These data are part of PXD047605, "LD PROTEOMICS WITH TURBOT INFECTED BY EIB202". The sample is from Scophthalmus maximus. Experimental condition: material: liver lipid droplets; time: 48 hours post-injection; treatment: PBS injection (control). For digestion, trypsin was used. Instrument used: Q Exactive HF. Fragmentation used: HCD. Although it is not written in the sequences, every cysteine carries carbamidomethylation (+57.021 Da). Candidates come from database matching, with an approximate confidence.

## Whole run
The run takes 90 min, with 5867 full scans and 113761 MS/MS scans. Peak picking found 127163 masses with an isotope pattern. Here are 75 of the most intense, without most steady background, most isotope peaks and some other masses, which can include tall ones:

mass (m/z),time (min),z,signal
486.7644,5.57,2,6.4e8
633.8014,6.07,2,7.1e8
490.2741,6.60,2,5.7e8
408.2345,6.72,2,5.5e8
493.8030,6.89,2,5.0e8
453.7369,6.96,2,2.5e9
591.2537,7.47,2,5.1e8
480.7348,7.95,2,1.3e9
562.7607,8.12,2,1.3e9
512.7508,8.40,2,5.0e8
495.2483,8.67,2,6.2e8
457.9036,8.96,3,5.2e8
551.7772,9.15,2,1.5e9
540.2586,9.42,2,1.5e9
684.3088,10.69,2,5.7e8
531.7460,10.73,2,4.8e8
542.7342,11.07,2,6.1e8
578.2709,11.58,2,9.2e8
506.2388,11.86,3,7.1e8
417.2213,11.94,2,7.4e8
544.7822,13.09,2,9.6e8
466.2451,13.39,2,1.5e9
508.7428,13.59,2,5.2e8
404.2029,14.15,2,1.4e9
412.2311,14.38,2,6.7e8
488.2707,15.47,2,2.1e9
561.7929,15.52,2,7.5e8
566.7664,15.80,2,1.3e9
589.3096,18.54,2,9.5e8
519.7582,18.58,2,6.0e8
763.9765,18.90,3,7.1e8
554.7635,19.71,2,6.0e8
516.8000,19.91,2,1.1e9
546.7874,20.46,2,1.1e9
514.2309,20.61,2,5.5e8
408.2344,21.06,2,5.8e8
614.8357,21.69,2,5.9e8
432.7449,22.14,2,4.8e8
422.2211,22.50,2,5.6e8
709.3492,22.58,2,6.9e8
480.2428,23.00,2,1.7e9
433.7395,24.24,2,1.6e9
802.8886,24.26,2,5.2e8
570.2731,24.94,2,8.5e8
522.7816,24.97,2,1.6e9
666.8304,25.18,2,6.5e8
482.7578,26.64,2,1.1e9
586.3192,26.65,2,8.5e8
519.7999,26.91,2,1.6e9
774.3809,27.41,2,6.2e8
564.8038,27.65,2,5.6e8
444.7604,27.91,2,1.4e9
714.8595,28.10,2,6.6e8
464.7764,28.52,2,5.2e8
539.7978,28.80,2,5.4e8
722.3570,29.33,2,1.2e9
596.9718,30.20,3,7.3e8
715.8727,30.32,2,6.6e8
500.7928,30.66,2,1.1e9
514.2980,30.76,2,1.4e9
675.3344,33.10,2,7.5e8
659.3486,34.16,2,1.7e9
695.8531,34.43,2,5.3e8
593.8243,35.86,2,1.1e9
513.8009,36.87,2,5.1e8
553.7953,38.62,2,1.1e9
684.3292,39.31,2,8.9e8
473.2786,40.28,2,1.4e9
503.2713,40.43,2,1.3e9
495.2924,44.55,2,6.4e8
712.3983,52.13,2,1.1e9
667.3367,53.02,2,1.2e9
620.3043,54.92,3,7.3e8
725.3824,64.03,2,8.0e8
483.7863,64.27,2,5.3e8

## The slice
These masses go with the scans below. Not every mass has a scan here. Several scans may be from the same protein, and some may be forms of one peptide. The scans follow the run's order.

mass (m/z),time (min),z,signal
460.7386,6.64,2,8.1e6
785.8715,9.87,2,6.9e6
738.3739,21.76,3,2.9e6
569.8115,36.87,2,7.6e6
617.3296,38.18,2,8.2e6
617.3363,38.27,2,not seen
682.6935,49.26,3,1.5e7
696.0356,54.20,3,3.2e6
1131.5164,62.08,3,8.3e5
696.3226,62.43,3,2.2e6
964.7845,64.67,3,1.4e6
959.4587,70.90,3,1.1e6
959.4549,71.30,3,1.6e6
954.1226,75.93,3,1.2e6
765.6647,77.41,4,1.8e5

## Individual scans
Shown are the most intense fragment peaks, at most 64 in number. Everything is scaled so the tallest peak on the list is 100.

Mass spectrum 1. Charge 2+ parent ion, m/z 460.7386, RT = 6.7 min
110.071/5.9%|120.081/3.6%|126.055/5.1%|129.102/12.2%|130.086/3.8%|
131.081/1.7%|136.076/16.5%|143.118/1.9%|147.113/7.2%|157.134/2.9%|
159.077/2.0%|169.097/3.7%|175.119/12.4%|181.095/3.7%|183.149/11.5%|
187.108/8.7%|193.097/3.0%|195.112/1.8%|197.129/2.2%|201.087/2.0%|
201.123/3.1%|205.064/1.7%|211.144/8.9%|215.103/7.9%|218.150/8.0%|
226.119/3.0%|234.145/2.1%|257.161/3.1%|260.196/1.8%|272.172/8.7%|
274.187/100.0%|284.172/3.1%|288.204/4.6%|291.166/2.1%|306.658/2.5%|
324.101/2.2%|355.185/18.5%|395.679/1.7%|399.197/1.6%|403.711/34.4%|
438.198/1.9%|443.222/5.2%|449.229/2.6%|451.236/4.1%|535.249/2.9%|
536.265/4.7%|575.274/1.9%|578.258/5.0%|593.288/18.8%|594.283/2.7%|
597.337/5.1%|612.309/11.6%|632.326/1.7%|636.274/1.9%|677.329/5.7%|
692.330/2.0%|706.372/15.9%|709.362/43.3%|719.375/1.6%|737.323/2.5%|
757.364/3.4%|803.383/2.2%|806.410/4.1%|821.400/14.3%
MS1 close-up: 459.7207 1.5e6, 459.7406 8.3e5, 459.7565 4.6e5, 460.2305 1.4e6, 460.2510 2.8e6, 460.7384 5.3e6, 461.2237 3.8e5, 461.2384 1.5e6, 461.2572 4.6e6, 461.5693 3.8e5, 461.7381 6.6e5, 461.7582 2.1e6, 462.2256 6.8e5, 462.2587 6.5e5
Plausible peptides:
1. VDLGSSAGSK	99%
From: H/ACA ribonucleoprotein complex subunit 2 (F2P81_024774, A0A2U9B765)
Fragment assignments:
* 147.113 = y1
* 234.145 = y2
* 291.166 = y3
* 536.265 = y6
* 593.288 = y7
* 706.372 = y8
* 821.400 = y9
* 215.103 = b2
* 129.102 = y1-H2O
* 130.086 = y1-NH3
* 575.274 = y7-H2O
* 803.383 = y9-H2O
* 187.108 = a2

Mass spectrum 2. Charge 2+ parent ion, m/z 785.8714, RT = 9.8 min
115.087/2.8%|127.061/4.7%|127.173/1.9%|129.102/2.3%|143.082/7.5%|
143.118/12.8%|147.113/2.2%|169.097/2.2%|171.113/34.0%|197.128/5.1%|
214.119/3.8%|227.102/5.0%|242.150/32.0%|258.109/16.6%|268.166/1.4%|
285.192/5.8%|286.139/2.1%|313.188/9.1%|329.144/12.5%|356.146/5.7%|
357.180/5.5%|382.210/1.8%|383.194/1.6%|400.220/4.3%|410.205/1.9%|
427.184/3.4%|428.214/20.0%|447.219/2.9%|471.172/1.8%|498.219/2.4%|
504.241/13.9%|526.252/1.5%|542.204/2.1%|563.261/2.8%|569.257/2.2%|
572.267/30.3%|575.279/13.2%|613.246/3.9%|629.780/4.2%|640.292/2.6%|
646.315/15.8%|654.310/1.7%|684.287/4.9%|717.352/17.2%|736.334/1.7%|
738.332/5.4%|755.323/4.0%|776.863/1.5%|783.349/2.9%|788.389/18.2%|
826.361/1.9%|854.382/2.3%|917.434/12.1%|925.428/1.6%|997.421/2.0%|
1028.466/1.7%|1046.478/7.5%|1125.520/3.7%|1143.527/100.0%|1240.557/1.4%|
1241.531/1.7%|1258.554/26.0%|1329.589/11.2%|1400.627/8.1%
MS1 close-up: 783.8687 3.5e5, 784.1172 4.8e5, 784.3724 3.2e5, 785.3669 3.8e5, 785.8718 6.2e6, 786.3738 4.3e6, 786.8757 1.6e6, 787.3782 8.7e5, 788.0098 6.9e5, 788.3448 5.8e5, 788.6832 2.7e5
Plausible peptides:
1. VAAADPEEAAAAGGNEK	99%
From: H/ACA ribonucleoprotein complex subunit 2 (F2P81_024774, A0A2U9B765)
Fragment assignments:
* 147.113 = y1
* 447.219 = y4
* 504.241 = y5
* 575.279 = y6
* 646.315 = y7
* 717.352 = y8
* 788.389 = y9
* 917.434 = y10
* 1046.478 = y11
* 1143.527 = y12
* 572.267 = y12²⁺
* 1258.554 = y13
* 629.780 = y13²⁺
* 1329.589 = y14
* 1400.627 = y15
* 736.334 = y16²⁺
* 171.113 = b2
* 242.150 = b3
* 313.188 = b4
* 428.214 = b5
* 654.310 = b7
* 783.349 = b8
* 854.382 = b9
* 925.428 = b10
* 129.102 = y1-H2O
* 1028.466 = y11-H2O
* 1125.520 = y12-H2O
* 563.261 = y12-H2O²⁺
* 1241.531 = y13-NH3
* 410.205 = b5-H2O
* 143.118 = a2
* 285.192 = a4
* 400.220 = a5
* 776.863 = p-H2O²⁺
* 115.087 = internal-AA-CO
* 143.082 = internal-AA
* 214.119 = internal-AAA
* 227.102 = internal-PE
* 258.109 = internal-AAD
* 329.144 = internal-AAAD
* 356.146 = internal-PEE
* 427.184 = internal-PEEA
* 471.172 = internal-DPEE
* 498.219 = internal-PEEAA
* 569.257 = internal-PEEAAA

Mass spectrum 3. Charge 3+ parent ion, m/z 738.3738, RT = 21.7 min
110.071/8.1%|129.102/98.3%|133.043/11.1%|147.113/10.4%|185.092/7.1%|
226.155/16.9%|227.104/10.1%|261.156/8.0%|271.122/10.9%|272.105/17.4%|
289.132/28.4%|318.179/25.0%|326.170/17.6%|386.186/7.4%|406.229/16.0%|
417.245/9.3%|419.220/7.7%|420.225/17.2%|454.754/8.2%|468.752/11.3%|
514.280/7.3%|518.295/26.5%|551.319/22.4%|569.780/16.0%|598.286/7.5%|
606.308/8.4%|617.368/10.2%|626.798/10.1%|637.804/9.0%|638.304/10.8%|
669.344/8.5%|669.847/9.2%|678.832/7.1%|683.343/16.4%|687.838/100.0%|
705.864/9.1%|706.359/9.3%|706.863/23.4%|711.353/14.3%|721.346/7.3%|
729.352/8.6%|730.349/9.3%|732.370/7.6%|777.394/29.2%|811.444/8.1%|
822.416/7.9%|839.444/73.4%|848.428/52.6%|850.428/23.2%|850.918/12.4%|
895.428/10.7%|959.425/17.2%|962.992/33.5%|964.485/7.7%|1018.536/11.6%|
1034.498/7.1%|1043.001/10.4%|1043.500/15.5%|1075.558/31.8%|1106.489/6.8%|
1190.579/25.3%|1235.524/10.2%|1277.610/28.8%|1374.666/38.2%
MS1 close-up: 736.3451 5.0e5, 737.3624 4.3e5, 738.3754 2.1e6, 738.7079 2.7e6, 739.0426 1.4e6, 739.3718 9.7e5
Plausible peptides:
1. KCPKPEVPSN[Deamidated]GGLACVTVGNK	99%
From: Uncharacterized protein (SMAX5B_017764, A0A2U9CF14)
Fragment assignments:
* 147.113 = y1
* 261.156 = y2
* 318.179 = y3
* 417.245 = y4
* 518.295 = y5
* 617.368 = y6
* 777.394 = y7
* 848.428 = y8
* 1018.536 = y10
* 1075.558 = y11
* 1190.579 = y12
* 1277.610 = y13
* 1374.666 = y14
* 687.838 = y14²⁺
* 850.428 = y17²⁺
* 962.992 = y19²⁺
* 1043.001 = y20²⁺
* 289.132 = b2
* 386.186 = b3
* 514.280 = b4
* 839.444 = b7
* 420.225 = b7²⁺
* 468.752 = b8²⁺
* 569.780 = b10²⁺
* 598.286 = b11²⁺
* 626.798 = b12²⁺
* 683.343 = b13²⁺
* 129.102 = y1-H2O
* 678.832 = y14-H2O²⁺
* 1034.498 = y20-NH3²⁺
* 271.122 = b2-H2O
* 272.105 = b2-NH3
* 822.416 = b7-NH3
* 811.444 = a7
* 732.370 = p-H2O³⁺
* 185.092 = internal-PS
* 226.155 = internal-PK
* 227.104 = internal-PE
* 326.170 = internal-PEV
* 551.319 = internal-PKPEV
* 133.043 = imm(C(cam))
* 1043.500 = y20²⁺+i

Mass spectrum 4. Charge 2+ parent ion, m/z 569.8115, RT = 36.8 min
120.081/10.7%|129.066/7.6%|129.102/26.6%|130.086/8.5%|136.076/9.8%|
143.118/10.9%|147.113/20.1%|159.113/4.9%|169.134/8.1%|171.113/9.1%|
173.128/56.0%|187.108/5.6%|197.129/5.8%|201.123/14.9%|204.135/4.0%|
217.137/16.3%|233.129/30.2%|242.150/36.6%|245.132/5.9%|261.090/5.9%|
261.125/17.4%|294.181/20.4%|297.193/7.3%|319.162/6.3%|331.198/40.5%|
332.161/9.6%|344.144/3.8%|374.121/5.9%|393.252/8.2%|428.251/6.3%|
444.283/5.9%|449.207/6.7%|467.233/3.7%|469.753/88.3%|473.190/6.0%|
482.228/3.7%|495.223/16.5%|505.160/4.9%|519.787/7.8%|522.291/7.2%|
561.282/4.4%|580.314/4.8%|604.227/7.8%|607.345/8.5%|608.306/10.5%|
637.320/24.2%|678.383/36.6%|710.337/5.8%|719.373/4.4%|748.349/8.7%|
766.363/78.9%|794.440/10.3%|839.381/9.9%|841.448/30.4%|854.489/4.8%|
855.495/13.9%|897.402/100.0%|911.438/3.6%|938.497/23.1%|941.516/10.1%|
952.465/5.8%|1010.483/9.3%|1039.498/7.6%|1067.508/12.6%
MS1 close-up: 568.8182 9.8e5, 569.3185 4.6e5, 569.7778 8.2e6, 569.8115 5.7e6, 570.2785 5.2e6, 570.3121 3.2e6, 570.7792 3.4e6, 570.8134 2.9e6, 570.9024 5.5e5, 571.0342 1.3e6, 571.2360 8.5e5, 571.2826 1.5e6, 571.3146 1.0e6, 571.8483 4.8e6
Plausible peptides:
1. SLPYAYIPSK	99%
From: H/ACA ribonucleoprotein complex subunit 2 (F2P81_024774, A0A2U9B765)
Fragment assignments:
* 147.113 = y1
* 331.198 = y3
* 444.283 = y4
* 607.345 = y5
* 678.383 = y6
* 841.448 = y7
* 938.497 = y8
* 469.753 = y8²⁺
* 201.123 = b2
* 129.102 = y1-H2O
* 130.086 = y1-NH3
* 173.128 = a2
* 332.161 = internal-PYA
* 495.223 = internal-PYAY
* 608.306 = internal-PYAYI
* 136.076 = imm(Y)
Another precursor seems to contribute: AGLMEDEVFK, charge 2, m/z 569.78; its peaks: b2 129.066, b3 242.150, y2 294.181, y3 393.252, y4 522.291, y5 637.320, y6 766.363, y7 897.402, y8 1010.483, y9 1067.508

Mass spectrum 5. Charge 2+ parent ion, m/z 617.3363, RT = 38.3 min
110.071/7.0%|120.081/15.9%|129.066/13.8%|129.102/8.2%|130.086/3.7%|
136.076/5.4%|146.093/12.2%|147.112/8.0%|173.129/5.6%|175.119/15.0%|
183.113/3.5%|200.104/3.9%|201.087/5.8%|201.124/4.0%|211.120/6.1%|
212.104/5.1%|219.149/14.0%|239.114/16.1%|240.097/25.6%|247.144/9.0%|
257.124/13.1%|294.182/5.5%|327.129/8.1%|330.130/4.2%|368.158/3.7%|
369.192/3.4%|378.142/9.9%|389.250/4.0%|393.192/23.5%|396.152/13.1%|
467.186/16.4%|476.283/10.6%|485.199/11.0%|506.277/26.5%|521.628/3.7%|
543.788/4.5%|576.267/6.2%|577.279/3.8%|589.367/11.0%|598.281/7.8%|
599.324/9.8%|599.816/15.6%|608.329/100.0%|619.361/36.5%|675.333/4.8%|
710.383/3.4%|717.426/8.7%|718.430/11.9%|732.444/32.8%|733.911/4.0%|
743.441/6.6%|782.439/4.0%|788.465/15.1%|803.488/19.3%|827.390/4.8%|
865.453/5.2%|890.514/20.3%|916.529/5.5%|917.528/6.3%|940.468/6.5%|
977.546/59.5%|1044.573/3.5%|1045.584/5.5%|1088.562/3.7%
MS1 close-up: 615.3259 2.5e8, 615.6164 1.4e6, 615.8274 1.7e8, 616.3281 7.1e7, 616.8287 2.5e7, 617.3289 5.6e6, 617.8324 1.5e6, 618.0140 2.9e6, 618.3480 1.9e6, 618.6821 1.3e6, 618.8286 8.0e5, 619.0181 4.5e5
Plausible peptides:
1. QQSSALLLSMR	99%
From: Uncharacterized protein (SMAX5B_017764, A0A2U9CF14)
Fragment assignments:
* 175.119 = y1
* 393.192 = y3
* 506.277 = y4
* 619.361 = y5
* 732.444 = y6
* 803.488 = y7
* 890.514 = y8
* 977.546 = y9
* 257.124 = b2
* 239.114 = b2-H2O
* 240.097 = b2-NH3
* 327.129 = b3-NH3
* 485.199 = b5-NH3
* 598.281 = b6-NH3
* 710.383 = b7-H2O
* 608.329 = p-H2O²⁺
* 173.129 = internal-LS-CO
* 183.113 = internal-LS-H2O
* 201.124 = internal-LS
Another precursor seems to contribute: VFAEEVQQQAQLSTIR, charge 3, m/z 616.33; its peaks: b2 247.144, y3 389.250, y4 476.283, b5 576.267, y5 589.367, b6 675.333, y6 717.426, y7 788.465

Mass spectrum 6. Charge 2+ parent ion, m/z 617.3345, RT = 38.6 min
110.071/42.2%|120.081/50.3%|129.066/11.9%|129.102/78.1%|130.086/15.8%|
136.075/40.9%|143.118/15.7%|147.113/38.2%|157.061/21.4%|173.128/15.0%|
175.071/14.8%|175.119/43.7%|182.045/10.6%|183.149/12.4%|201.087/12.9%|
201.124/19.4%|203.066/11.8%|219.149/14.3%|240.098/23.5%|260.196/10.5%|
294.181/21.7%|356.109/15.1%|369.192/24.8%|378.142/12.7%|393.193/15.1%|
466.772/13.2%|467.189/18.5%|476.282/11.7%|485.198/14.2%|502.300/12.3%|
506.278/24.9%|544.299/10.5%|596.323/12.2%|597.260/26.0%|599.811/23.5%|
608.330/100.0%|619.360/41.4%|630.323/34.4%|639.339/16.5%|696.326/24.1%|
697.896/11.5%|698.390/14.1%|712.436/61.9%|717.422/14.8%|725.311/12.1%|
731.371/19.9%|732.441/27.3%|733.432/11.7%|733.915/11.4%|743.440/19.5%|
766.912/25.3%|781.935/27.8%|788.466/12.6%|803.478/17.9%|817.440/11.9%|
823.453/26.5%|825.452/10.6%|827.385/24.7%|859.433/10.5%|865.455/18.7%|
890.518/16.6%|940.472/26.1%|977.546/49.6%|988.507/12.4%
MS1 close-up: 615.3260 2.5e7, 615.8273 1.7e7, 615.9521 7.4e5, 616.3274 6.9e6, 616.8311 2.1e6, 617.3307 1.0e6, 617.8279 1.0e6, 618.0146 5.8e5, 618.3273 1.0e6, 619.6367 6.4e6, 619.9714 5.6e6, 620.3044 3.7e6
The same precursor as scan 5 and at about the same time. Recurring here: that scan's y1, y3, y4, y5, y6, y7, y8 and y9.
Plausible peptides:
1. QQSSALLLSMR	99%
From: Uncharacterized protein (SMAX5B_017764, A0A2U9CF14)
Fragment assignments:
* 175.119 = y1
* 393.193 = y3
* 506.278 = y4
* 619.360 = y5
* 732.441 = y6
* 803.478 = y7
* 890.518 = y8
* 977.546 = y9
* 544.299 = y10-H2O²⁺
* 240.098 = b2-NH3
* 485.198 = b5-NH3
* 823.453 = b8-H2O
* 608.330 = p-H2O²⁺

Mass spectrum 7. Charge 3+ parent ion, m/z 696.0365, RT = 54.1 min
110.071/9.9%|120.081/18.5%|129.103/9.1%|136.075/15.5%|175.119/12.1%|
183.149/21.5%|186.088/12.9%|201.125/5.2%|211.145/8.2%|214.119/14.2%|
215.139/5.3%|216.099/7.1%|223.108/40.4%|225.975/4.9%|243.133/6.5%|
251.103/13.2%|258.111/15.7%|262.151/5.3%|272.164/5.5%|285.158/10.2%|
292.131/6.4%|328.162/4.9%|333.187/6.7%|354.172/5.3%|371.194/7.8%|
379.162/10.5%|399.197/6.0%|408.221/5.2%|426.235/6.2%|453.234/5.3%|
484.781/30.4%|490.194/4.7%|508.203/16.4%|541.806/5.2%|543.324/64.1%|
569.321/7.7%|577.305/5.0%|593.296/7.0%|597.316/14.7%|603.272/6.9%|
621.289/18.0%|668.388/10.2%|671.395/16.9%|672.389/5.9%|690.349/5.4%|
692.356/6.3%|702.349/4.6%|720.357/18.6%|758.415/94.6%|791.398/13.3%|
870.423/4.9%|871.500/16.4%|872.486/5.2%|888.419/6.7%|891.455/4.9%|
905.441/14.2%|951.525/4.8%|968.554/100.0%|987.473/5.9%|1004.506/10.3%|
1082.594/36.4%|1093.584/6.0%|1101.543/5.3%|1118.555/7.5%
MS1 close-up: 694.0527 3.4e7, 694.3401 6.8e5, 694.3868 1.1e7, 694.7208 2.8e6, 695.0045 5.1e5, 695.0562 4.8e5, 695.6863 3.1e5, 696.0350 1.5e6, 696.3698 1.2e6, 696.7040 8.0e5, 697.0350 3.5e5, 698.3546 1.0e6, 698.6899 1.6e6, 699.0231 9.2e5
Plausible peptides:
1. SYQELVANVNPISQPLASR	99%
From: H/ACA ribonucleoprotein complex subunit 2 (F2P81_024774, A0A2U9B765)
Fragment assignments:
* 175.119 = y1
* 262.151 = y2
* 333.187 = y3
* 543.324 = y5
* 272.164 = y5²⁺
* 758.415 = y7
* 871.500 = y8
* 968.554 = y9
* 484.781 = y9²⁺
* 1082.594 = y10
* 541.806 = y10²⁺
* 251.103 = b2
* 379.162 = b3
* 508.203 = b4
* 621.289 = b5
* 720.357 = b6
* 791.398 = b7
* 905.441 = b8
* 1004.506 = b9
* 1118.555 = b10
* 371.194 = y7-NH3²⁺
* 951.525 = y9-NH3
* 490.194 = b4-H2O
* 603.272 = b5-H2O
* 702.349 = b6-H2O
* 888.419 = b8-NH3
* 987.473 = b9-NH3
* 223.108 = a2
* 593.296 = a5
* 183.149 = internal-PI-CO
* 186.088 = internal-AN
* 201.125 = internal-IS
* 211.145 = internal-PI
* 214.119 = internal-NV
* 215.139 = internal-EL-CO
* 216.099 = internal-SQ
* 243.133 = internal-EL
* 258.111 = internal-QE
* 285.158 = internal-VAN
* 292.131 = internal-YQ
* 328.162 = internal-NVN
* 399.197 = internal-ANVN
* 426.235 = internal-PISQ
* 136.075 = imm(Y)

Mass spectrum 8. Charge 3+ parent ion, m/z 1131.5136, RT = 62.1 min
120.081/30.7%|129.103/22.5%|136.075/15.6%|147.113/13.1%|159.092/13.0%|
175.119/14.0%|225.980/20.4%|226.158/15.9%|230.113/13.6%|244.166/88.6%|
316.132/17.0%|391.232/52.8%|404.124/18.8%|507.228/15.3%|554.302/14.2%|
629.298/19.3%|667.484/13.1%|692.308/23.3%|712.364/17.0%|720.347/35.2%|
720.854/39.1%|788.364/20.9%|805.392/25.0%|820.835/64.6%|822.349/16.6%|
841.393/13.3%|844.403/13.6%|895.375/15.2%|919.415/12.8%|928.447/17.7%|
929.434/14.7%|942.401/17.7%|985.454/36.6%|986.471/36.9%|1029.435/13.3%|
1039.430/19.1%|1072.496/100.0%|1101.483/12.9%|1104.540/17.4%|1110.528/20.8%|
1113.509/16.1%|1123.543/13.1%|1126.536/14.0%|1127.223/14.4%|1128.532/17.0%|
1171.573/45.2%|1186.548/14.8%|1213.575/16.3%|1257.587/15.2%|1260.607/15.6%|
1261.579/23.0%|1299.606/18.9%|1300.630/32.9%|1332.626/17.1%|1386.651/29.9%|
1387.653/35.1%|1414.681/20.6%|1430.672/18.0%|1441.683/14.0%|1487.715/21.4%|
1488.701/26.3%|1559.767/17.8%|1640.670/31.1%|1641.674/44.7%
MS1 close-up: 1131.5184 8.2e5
Plausible peptides:
1. WETQFIGGN[Deamidated]NLAVCNEATSQVSGSESAYFPK	50%
2. WETQFIGGNN[Deamidated]LAVCNEATSQVSGSESAYFPK	35%
From: Uncharacterized protein (SMAX5B_017764, A0A2U9CF14)
Fragment assignments under the best match:
* 147.113 = y1
* 244.166 = y2
* 391.232 = y3
* 554.302 = y4
* 712.364 = y6
* 841.393 = y7
* 928.447 = y8
* 985.454 = y9
* 1072.496 = y10
* 1171.573 = y11
* 1299.606 = y12
* 1386.651 = y13
* 1487.715 = y14
* 844.403 = y16²⁺
* 1488.701 = y28²⁺
* 316.132 = b2
* 692.308 = b5
* 805.392 = b6
* 919.415 = b8
* 1261.579 = b11
* 1332.626 = b12
* 129.103 = y1-H2O
* 226.158 = y2-H2O
* 788.364 = b6-NH3
* 1414.681 = b13-NH3
* 230.113 = internal-TQ
* 404.124 = internal-CNE
* 120.081 = imm(F)
* 136.075 = imm(Y)
* 159.092 = imm(W)
* 1387.653 = y13+i

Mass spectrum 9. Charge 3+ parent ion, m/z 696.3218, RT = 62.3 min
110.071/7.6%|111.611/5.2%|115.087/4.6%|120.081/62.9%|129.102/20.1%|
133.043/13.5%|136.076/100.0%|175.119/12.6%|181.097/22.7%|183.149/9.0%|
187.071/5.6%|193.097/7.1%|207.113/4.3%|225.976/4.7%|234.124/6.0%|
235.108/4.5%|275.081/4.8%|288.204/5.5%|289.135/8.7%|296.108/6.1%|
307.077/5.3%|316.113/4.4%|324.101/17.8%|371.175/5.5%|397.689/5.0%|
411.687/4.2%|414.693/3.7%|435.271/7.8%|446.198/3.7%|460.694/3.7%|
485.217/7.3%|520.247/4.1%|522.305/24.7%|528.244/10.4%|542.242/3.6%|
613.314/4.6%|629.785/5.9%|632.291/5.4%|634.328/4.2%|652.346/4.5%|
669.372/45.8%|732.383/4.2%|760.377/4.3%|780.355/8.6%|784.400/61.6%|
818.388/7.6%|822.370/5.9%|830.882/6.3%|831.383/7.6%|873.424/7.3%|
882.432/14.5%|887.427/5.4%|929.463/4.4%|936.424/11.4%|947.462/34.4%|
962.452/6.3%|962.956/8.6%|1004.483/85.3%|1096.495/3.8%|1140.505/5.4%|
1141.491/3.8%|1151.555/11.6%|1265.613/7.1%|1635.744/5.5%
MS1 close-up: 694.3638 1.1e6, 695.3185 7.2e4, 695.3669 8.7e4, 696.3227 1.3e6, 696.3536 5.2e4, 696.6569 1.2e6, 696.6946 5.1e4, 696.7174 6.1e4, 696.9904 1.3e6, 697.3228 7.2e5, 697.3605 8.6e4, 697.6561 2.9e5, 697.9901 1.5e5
Plausible peptides:
1. YCKPLCNFGYDFSFLR	99%
From: Uncharacterized protein (SMAX5B_017764, A0A2U9CF14)
Fragment assignments:
* 175.119 = y1
* 288.204 = y2
* 435.271 = y3
* 522.305 = y4
* 669.372 = y5
* 784.400 = y6
* 947.462 = y7
* 1004.483 = y8
* 1151.555 = y9
* 1265.613 = y10
* 1635.744 = y13
* 818.388 = y13²⁺
* 882.432 = y14²⁺
* 962.452 = y15²⁺
* 324.101 = b2
* 822.370 = b6
* 411.687 = b6²⁺
* 542.242 = b8²⁺
* 1140.505 = b9
* 652.346 = y5-NH3
* 929.463 = y7-H2O
* 873.424 = y14-H2O²⁺
* 296.108 = a2
* 207.113 = internal-FS-CO
* 235.108 = internal-FS
* 275.081 = internal-CN
* 289.135 = internal-CK
* 371.175 = internal-PLC
* 485.217 = internal-PLCN
* 632.291 = internal-PLCNF
* 120.081 = imm(F)
* 133.043 = imm(C(cam))
* 136.076 = imm(Y)
* 962.956 = y15²⁺+i

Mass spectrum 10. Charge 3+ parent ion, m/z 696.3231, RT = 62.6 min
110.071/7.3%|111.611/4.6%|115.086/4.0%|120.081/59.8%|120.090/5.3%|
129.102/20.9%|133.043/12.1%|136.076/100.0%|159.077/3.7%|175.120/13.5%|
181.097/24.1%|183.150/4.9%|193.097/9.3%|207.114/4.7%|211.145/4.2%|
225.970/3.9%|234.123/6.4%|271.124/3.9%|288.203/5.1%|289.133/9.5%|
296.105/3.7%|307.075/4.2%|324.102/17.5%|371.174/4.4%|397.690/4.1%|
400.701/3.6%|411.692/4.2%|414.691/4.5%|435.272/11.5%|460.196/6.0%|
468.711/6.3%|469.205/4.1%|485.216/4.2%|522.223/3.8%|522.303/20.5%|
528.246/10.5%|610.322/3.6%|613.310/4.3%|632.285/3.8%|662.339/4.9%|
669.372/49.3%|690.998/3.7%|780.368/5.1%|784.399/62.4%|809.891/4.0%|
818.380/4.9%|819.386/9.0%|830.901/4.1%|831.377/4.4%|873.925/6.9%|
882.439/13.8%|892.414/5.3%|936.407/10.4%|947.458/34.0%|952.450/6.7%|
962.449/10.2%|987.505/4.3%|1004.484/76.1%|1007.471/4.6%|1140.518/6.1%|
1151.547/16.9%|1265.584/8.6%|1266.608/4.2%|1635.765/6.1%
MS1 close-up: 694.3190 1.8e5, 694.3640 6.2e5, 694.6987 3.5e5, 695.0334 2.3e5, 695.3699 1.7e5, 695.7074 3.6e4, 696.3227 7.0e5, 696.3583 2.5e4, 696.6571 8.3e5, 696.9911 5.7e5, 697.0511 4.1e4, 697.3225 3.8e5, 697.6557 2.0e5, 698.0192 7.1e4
The same precursor as scan 9 and at about the same time. Recurring here: scan 9's y6, y7, y8, y9, y13, y13²⁺, y14²⁺ and y15²⁺.
Plausible peptides:
1. YCKPLCNFGYDFSFLR	99%
From: Uncharacterized protein (SMAX5B_017764, A0A2U9CF14)
Fragment assignments:
* 175.120 = y1
* 288.203 = y2
* 435.272 = y3
* 522.303 = y4
* 669.372 = y5
* 784.399 = y6
* 947.458 = y7
* 1004.484 = y8
* 1151.547 = y9
* 1265.584 = y10
* 1635.765 = y13
* 818.380 = y13²⁺
* 882.439 = y14²⁺
* 962.449 = y15²⁺
* 324.102 = b2
* 662.339 = b5
* 411.692 = b6²⁺
* 936.407 = b7
* 468.711 = b7²⁺
* 873.925 = y14-NH3²⁺
* 460.196 = b7-NH3²⁺
* 296.105 = a2
* 183.150 = internal-PL-CO
* 211.145 = internal-PL
* 289.133 = internal-CK
* 371.174 = internal-PLC
* 485.216 = internal-PLCN
* 632.285 = internal-PLCNF
* 120.081 = imm(F)
* 133.043 = imm(C(cam))
* 136.076 = imm(Y)

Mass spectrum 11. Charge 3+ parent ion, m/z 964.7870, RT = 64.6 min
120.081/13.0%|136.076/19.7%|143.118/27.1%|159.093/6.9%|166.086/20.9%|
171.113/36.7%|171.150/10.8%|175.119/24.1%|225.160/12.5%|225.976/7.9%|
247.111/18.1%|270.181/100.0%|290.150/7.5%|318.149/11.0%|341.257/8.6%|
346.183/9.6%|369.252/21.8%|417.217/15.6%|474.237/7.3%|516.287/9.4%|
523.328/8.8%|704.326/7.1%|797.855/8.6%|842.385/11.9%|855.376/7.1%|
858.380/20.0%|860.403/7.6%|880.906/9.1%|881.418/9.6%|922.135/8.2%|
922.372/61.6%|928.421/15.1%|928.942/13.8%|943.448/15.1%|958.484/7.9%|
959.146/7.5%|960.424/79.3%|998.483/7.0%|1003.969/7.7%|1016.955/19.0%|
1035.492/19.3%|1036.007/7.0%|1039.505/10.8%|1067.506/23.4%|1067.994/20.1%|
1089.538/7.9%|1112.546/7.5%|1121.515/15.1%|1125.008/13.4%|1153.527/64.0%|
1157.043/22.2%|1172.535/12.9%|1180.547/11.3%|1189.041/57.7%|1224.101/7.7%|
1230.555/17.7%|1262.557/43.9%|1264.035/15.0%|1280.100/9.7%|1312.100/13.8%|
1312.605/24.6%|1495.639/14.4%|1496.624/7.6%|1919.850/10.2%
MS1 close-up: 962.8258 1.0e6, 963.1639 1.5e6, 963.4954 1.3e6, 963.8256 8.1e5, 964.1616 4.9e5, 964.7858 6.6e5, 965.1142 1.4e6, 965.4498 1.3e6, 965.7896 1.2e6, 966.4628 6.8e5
Plausible peptides:
1. GIVVM[Oxidation]AGDTLPIDVYCHLPVM[Oxidation]CEDR	99%
From: H/ACA ribonucleoprotein complex subunit 2 (F2P81_024774, A0A2U9B765)
Fragment assignments:
* 175.119 = y1
* 290.150 = y2
* 922.372 = y7
* 1172.535 = y9
* 1495.639 = y11
* 797.855 = y12²⁺
* 1919.850 = y15
* 960.424 = y15²⁺
* 1016.955 = y16²⁺
* 1067.506 = y17²⁺
* 1125.008 = y18²⁺
* 1153.527 = y19²⁺
* 1189.041 = y20²⁺
* 1262.557 = y21²⁺
* 1312.100 = y22²⁺
* 171.113 = b2
* 270.181 = b3
* 369.252 = b4
* 516.287 = b5
* 860.403 = b9
* 858.380 = y7-CH4SO
* 1035.492 = y17-CH4SO²⁺
* 1121.515 = y19-CH4SO²⁺
* 1157.043 = y20-CH4SO²⁺
* 1230.555 = y21-CH4SO²⁺
* 1280.100 = y22-CH4SO²⁺
* 523.328 = b6-CH4SO
* 143.118 = a2
* 341.257 = a4
* 247.111 = internal-VM[Oxidation]
* 318.149 = internal-VM[Oxidation]A
* 346.183 = internal-VVM[Oxidation]
* 417.217 = internal-VVM[Oxidation]A
* 136.076 = imm(Y)
* 1312.605 = y22²⁺+i

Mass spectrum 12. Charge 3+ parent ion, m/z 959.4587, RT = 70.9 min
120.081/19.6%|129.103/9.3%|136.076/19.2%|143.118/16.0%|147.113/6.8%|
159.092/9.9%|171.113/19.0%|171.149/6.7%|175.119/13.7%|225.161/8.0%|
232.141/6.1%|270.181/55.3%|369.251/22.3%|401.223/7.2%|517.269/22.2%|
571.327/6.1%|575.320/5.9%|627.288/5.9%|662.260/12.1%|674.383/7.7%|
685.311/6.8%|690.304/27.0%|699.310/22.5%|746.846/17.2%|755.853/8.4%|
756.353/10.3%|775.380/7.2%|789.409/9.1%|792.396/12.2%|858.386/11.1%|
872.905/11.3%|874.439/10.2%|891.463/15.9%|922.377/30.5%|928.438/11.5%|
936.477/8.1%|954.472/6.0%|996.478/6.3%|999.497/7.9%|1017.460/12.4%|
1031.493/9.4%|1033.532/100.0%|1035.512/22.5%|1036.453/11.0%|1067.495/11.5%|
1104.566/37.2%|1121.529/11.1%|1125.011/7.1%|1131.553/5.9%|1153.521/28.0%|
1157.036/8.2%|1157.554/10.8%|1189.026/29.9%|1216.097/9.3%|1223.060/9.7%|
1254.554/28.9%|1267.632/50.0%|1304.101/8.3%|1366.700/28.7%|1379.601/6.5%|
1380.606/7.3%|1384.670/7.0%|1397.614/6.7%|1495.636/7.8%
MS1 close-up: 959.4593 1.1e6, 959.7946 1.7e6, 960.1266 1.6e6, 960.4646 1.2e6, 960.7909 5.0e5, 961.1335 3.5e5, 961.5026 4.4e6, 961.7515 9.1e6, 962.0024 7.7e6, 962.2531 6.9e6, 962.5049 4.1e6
Plausible peptides:
1. QHQGLDIVCSDGSIVYAPFDVTLEGR	90%
From: Chemotaxin-like protein (SMAX5B_007218, A0A2U9CQK8)
Fragment assignments:
* 175.119 = y1
* 232.141 = y2
* 575.320 = y5
* 674.383 = y6
* 789.409 = y7
* 936.477 = y8
* 1033.532 = y9
* 517.269 = y9²⁺
* 1104.566 = y10
* 1267.632 = y11
* 1366.700 = y12
* 792.396 = b7
* 891.463 = b8
* 627.288 = b11²⁺
* 1397.614 = b13
* 699.310 = b13²⁺
* 755.853 = b14²⁺
* 775.380 = b7-NH3
* 874.439 = b8-NH3
* 1379.601 = b13-H2O
* 690.304 = b13-H2O²⁺
* 746.846 = b14-H2O²⁺
* 143.118 = internal-GL-CO
* 171.113 = internal-GL
* 120.081 = imm(F)
* 136.076 = imm(Y)
* 756.353 = b14²⁺+i
* 1380.606 = b13-H2O+i

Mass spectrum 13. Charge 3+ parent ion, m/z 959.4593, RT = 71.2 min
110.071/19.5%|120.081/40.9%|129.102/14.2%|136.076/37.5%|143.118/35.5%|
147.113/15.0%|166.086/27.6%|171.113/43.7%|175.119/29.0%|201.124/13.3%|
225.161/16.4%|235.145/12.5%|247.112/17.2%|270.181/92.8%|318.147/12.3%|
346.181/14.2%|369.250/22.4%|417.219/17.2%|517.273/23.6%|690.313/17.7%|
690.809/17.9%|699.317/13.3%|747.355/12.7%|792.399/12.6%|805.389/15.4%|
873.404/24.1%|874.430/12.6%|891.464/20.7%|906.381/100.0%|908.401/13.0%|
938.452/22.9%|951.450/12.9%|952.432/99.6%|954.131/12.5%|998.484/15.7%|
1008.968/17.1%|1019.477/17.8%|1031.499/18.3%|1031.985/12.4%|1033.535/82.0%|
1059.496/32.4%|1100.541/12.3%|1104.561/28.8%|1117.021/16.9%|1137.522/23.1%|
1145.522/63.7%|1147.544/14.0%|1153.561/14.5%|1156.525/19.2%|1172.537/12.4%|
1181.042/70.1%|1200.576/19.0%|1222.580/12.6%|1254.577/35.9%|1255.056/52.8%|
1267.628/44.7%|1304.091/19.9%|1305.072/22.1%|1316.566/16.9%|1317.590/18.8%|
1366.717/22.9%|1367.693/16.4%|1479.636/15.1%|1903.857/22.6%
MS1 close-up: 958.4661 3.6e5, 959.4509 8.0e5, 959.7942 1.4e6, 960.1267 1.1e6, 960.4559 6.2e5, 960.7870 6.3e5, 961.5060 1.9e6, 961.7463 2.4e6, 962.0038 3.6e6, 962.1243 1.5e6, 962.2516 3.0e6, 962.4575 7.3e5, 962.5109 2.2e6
Compared with scan 11, the neutral mass is about 15.98 Da lighter. Shared peaks include that scan's b2, b3, b4 and y1. Moved by the same mass, divided by the ion's charge: scan 11's y7 to 906.381, y11 to 1479.636, y15 to 1903.857, y15²⁺ to 952.432, y16²⁺ to 1008.968.
Plausible peptides:
1. GIVVM[Oxidation]AGDTLPIDVYCHLPVMCEDR	90%
From: H/ACA ribonucleoprotein complex subunit 2 (F2P81_024774, A0A2U9B765)
Fragment assignments:
* 175.119 = y1
* 906.381 = y7
* 1019.477 = y8
* 1156.525 = y9
* 1316.566 = y10
* 1479.636 = y11
* 1903.857 = y15
* 952.432 = y15²⁺
* 1008.968 = y16²⁺
* 1059.496 = y17²⁺
* 1117.021 = y18²⁺
* 1145.522 = y19²⁺
* 1181.042 = y20²⁺
* 1304.091 = y22²⁺
* 171.113 = b2
* 270.181 = b3
* 369.250 = b4
* 1172.537 = y20-NH3²⁺
* 143.118 = a2
* 247.112 = internal-VM[Oxidation]
* 318.147 = internal-VM[Oxidation]A
* 346.181 = internal-VVM[Oxidation]
* 417.219 = internal-VVM[Oxidation]A
* 110.071 = imm(H)
* 136.076 = imm(Y)
Another precursor seems to contribute: QHQGLDIVCSDGSIVYAPFDVTLEGR, charge 3, m/z 959.47; its peaks: b7 792.399, b8 891.464, y9 1033.535, y11 1267.628

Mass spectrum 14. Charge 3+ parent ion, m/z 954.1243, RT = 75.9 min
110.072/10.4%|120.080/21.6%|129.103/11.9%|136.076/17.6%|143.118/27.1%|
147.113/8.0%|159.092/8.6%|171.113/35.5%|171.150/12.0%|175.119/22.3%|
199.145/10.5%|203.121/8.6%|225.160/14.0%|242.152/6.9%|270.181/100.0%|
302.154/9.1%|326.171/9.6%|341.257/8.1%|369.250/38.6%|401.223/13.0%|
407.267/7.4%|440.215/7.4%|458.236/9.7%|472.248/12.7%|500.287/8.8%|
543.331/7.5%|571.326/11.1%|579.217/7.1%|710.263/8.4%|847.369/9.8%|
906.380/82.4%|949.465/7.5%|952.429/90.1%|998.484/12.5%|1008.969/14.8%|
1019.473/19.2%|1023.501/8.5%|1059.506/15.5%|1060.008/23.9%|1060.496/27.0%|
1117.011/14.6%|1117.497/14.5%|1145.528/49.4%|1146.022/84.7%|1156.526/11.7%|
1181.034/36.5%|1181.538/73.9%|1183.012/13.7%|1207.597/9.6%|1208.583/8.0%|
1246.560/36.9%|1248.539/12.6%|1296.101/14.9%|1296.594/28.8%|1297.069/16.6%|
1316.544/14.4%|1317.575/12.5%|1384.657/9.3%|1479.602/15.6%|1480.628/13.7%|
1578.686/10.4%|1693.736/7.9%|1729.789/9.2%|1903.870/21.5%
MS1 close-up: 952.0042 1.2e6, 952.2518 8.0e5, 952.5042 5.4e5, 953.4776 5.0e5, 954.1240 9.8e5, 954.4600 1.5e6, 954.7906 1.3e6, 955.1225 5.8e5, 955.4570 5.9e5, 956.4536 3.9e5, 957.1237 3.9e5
Relative to scan 13, this peptide measures about 16.01 Da lighter. Recurring here: that scan's y10, y15, y15²⁺, y16²⁺, y17²⁺, y18²⁺, y19²⁺ and y20²⁺. Shifted by that mass, divided by the ion's charge: scan 13's y22²⁺ to 1296.101.
Plausible peptides:
1. GIVVMAGDTLPIDVYCHLPVMCEDR	99%
From: H/ACA ribonucleoprotein complex subunit 2 (F2P81_024774, A0A2U9B765)
Fragment assignments:
* 175.119 = y1
* 579.217 = y4
* 710.263 = y5
* 906.380 = y7
* 1019.473 = y8
* 1156.526 = y9
* 1316.544 = y10
* 1479.602 = y11
* 1578.686 = y12
* 1693.736 = y13
* 847.369 = y13²⁺
* 1903.870 = y15
* 952.429 = y15²⁺
* 1008.969 = y16²⁺
* 1059.506 = y17²⁺
* 1117.011 = y18²⁺
* 1145.528 = y19²⁺
* 1181.034 = y20²⁺
* 1246.560 = y21²⁺
* 1296.101 = y22²⁺
* 171.113 = b2
* 270.181 = b3
* 369.250 = b4
* 500.287 = b5
* 571.326 = b6
* 143.118 = a2
* 341.257 = a4
* 543.331 = a6
* 171.150 = internal-VV-CO
* 199.145 = internal-VV
* 302.154 = internal-VMA
* 326.171 = internal-PID
* 401.223 = internal-VVMA
* 110.072 = imm(H)
* 136.076 = imm(Y)
* 1060.008 = y17²⁺+i
* 1146.022 = y19²⁺+i
* 1181.538 = y20²⁺+i
* 1296.594 = y22²⁺+i

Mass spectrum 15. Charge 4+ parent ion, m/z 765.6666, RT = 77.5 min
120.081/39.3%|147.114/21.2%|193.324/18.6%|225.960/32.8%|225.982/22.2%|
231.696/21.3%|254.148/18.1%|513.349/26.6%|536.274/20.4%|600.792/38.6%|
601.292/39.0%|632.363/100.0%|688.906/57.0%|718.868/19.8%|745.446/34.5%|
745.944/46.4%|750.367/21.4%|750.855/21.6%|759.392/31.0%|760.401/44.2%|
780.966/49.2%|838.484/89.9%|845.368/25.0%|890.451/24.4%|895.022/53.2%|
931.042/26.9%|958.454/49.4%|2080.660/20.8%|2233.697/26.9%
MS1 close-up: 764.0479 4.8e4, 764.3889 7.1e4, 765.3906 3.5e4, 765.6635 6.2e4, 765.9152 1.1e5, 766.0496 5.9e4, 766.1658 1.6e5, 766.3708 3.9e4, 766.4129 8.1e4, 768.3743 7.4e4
Plausible peptides: unidentified

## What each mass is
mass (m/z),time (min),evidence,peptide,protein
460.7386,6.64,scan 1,VDLGSSAGSK,H/ACA ribonucleoprotein complex subunit 2 (A0A2U9B765)
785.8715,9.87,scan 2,VAAADPEEAAAAGGNEK,H/ACA ribonucleoprotein complex subunit 2 (A0A2U9B765)
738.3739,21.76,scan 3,KCPKPEVPSN[Deamidated]GGLACVTVGNK,Uncharacterized protein (A0A2U9CF14)
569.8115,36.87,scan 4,SLPYAYIPSK,H/ACA ribonucleoprotein complex subunit 2 (A0A2U9B765)
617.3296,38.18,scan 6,QQSSALLLSMR,Uncharacterized protein (A0A2U9CF14)
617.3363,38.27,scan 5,QQSSALLLSMR,Uncharacterized protein (A0A2U9CF14)
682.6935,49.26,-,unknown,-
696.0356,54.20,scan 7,SYQELVANVNPISQPLASR,H/ACA ribonucleoprotein complex subunit 2 (A0A2U9B765)
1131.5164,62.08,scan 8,WETQFIGGN[Deamidated]NLAVCNEATSQVSGSESAYFPK (uncertain),Uncharacterized protein (A0A2U9CF14)
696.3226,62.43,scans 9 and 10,YCKPLCNFGYDFSFLR,Uncharacterized protein (A0A2U9CF14)
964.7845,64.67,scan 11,GIVVM[Oxidation]AGDTLPIDVYCHLPVM[Oxidation]CEDR,H/ACA ribonucleoprotein complex subunit 2 (A0A2U9B765)
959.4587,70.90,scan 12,QHQGLDIVCSDGSIVYAPFDVTLEGR,Chemotaxin-like protein (A0A2U9CQK8)
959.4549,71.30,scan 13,GIVVM[Oxidation]AGDTLPIDVYCHLPVMCEDR,H/ACA ribonucleoprotein complex subunit 2 (A0A2U9B765)
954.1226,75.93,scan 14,GIVVMAGDTLPIDVYCHLPVMCEDR,H/ACA ribonucleoprotein complex subunit 2 (A0A2U9B765)
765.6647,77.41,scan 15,unknown,-

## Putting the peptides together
- Scans 1, 2, 4, 7, 11, 13 and 14: 5 peptides of H/ACA ribonucleoprotein complex subunit 2 (F2P81_024774, A0A2U9B765). These scans cover residues 9-44 and 80-124 of its 156 residues.
- Scans 3, 5, 6, 8, 9 and 10: 4 peptides of Uncharacterized protein (SMAX5B_017764, A0A2U9CF14). These scans cover residues 64-74, 95-115, 117-132 and 148-178 of its 218 residues.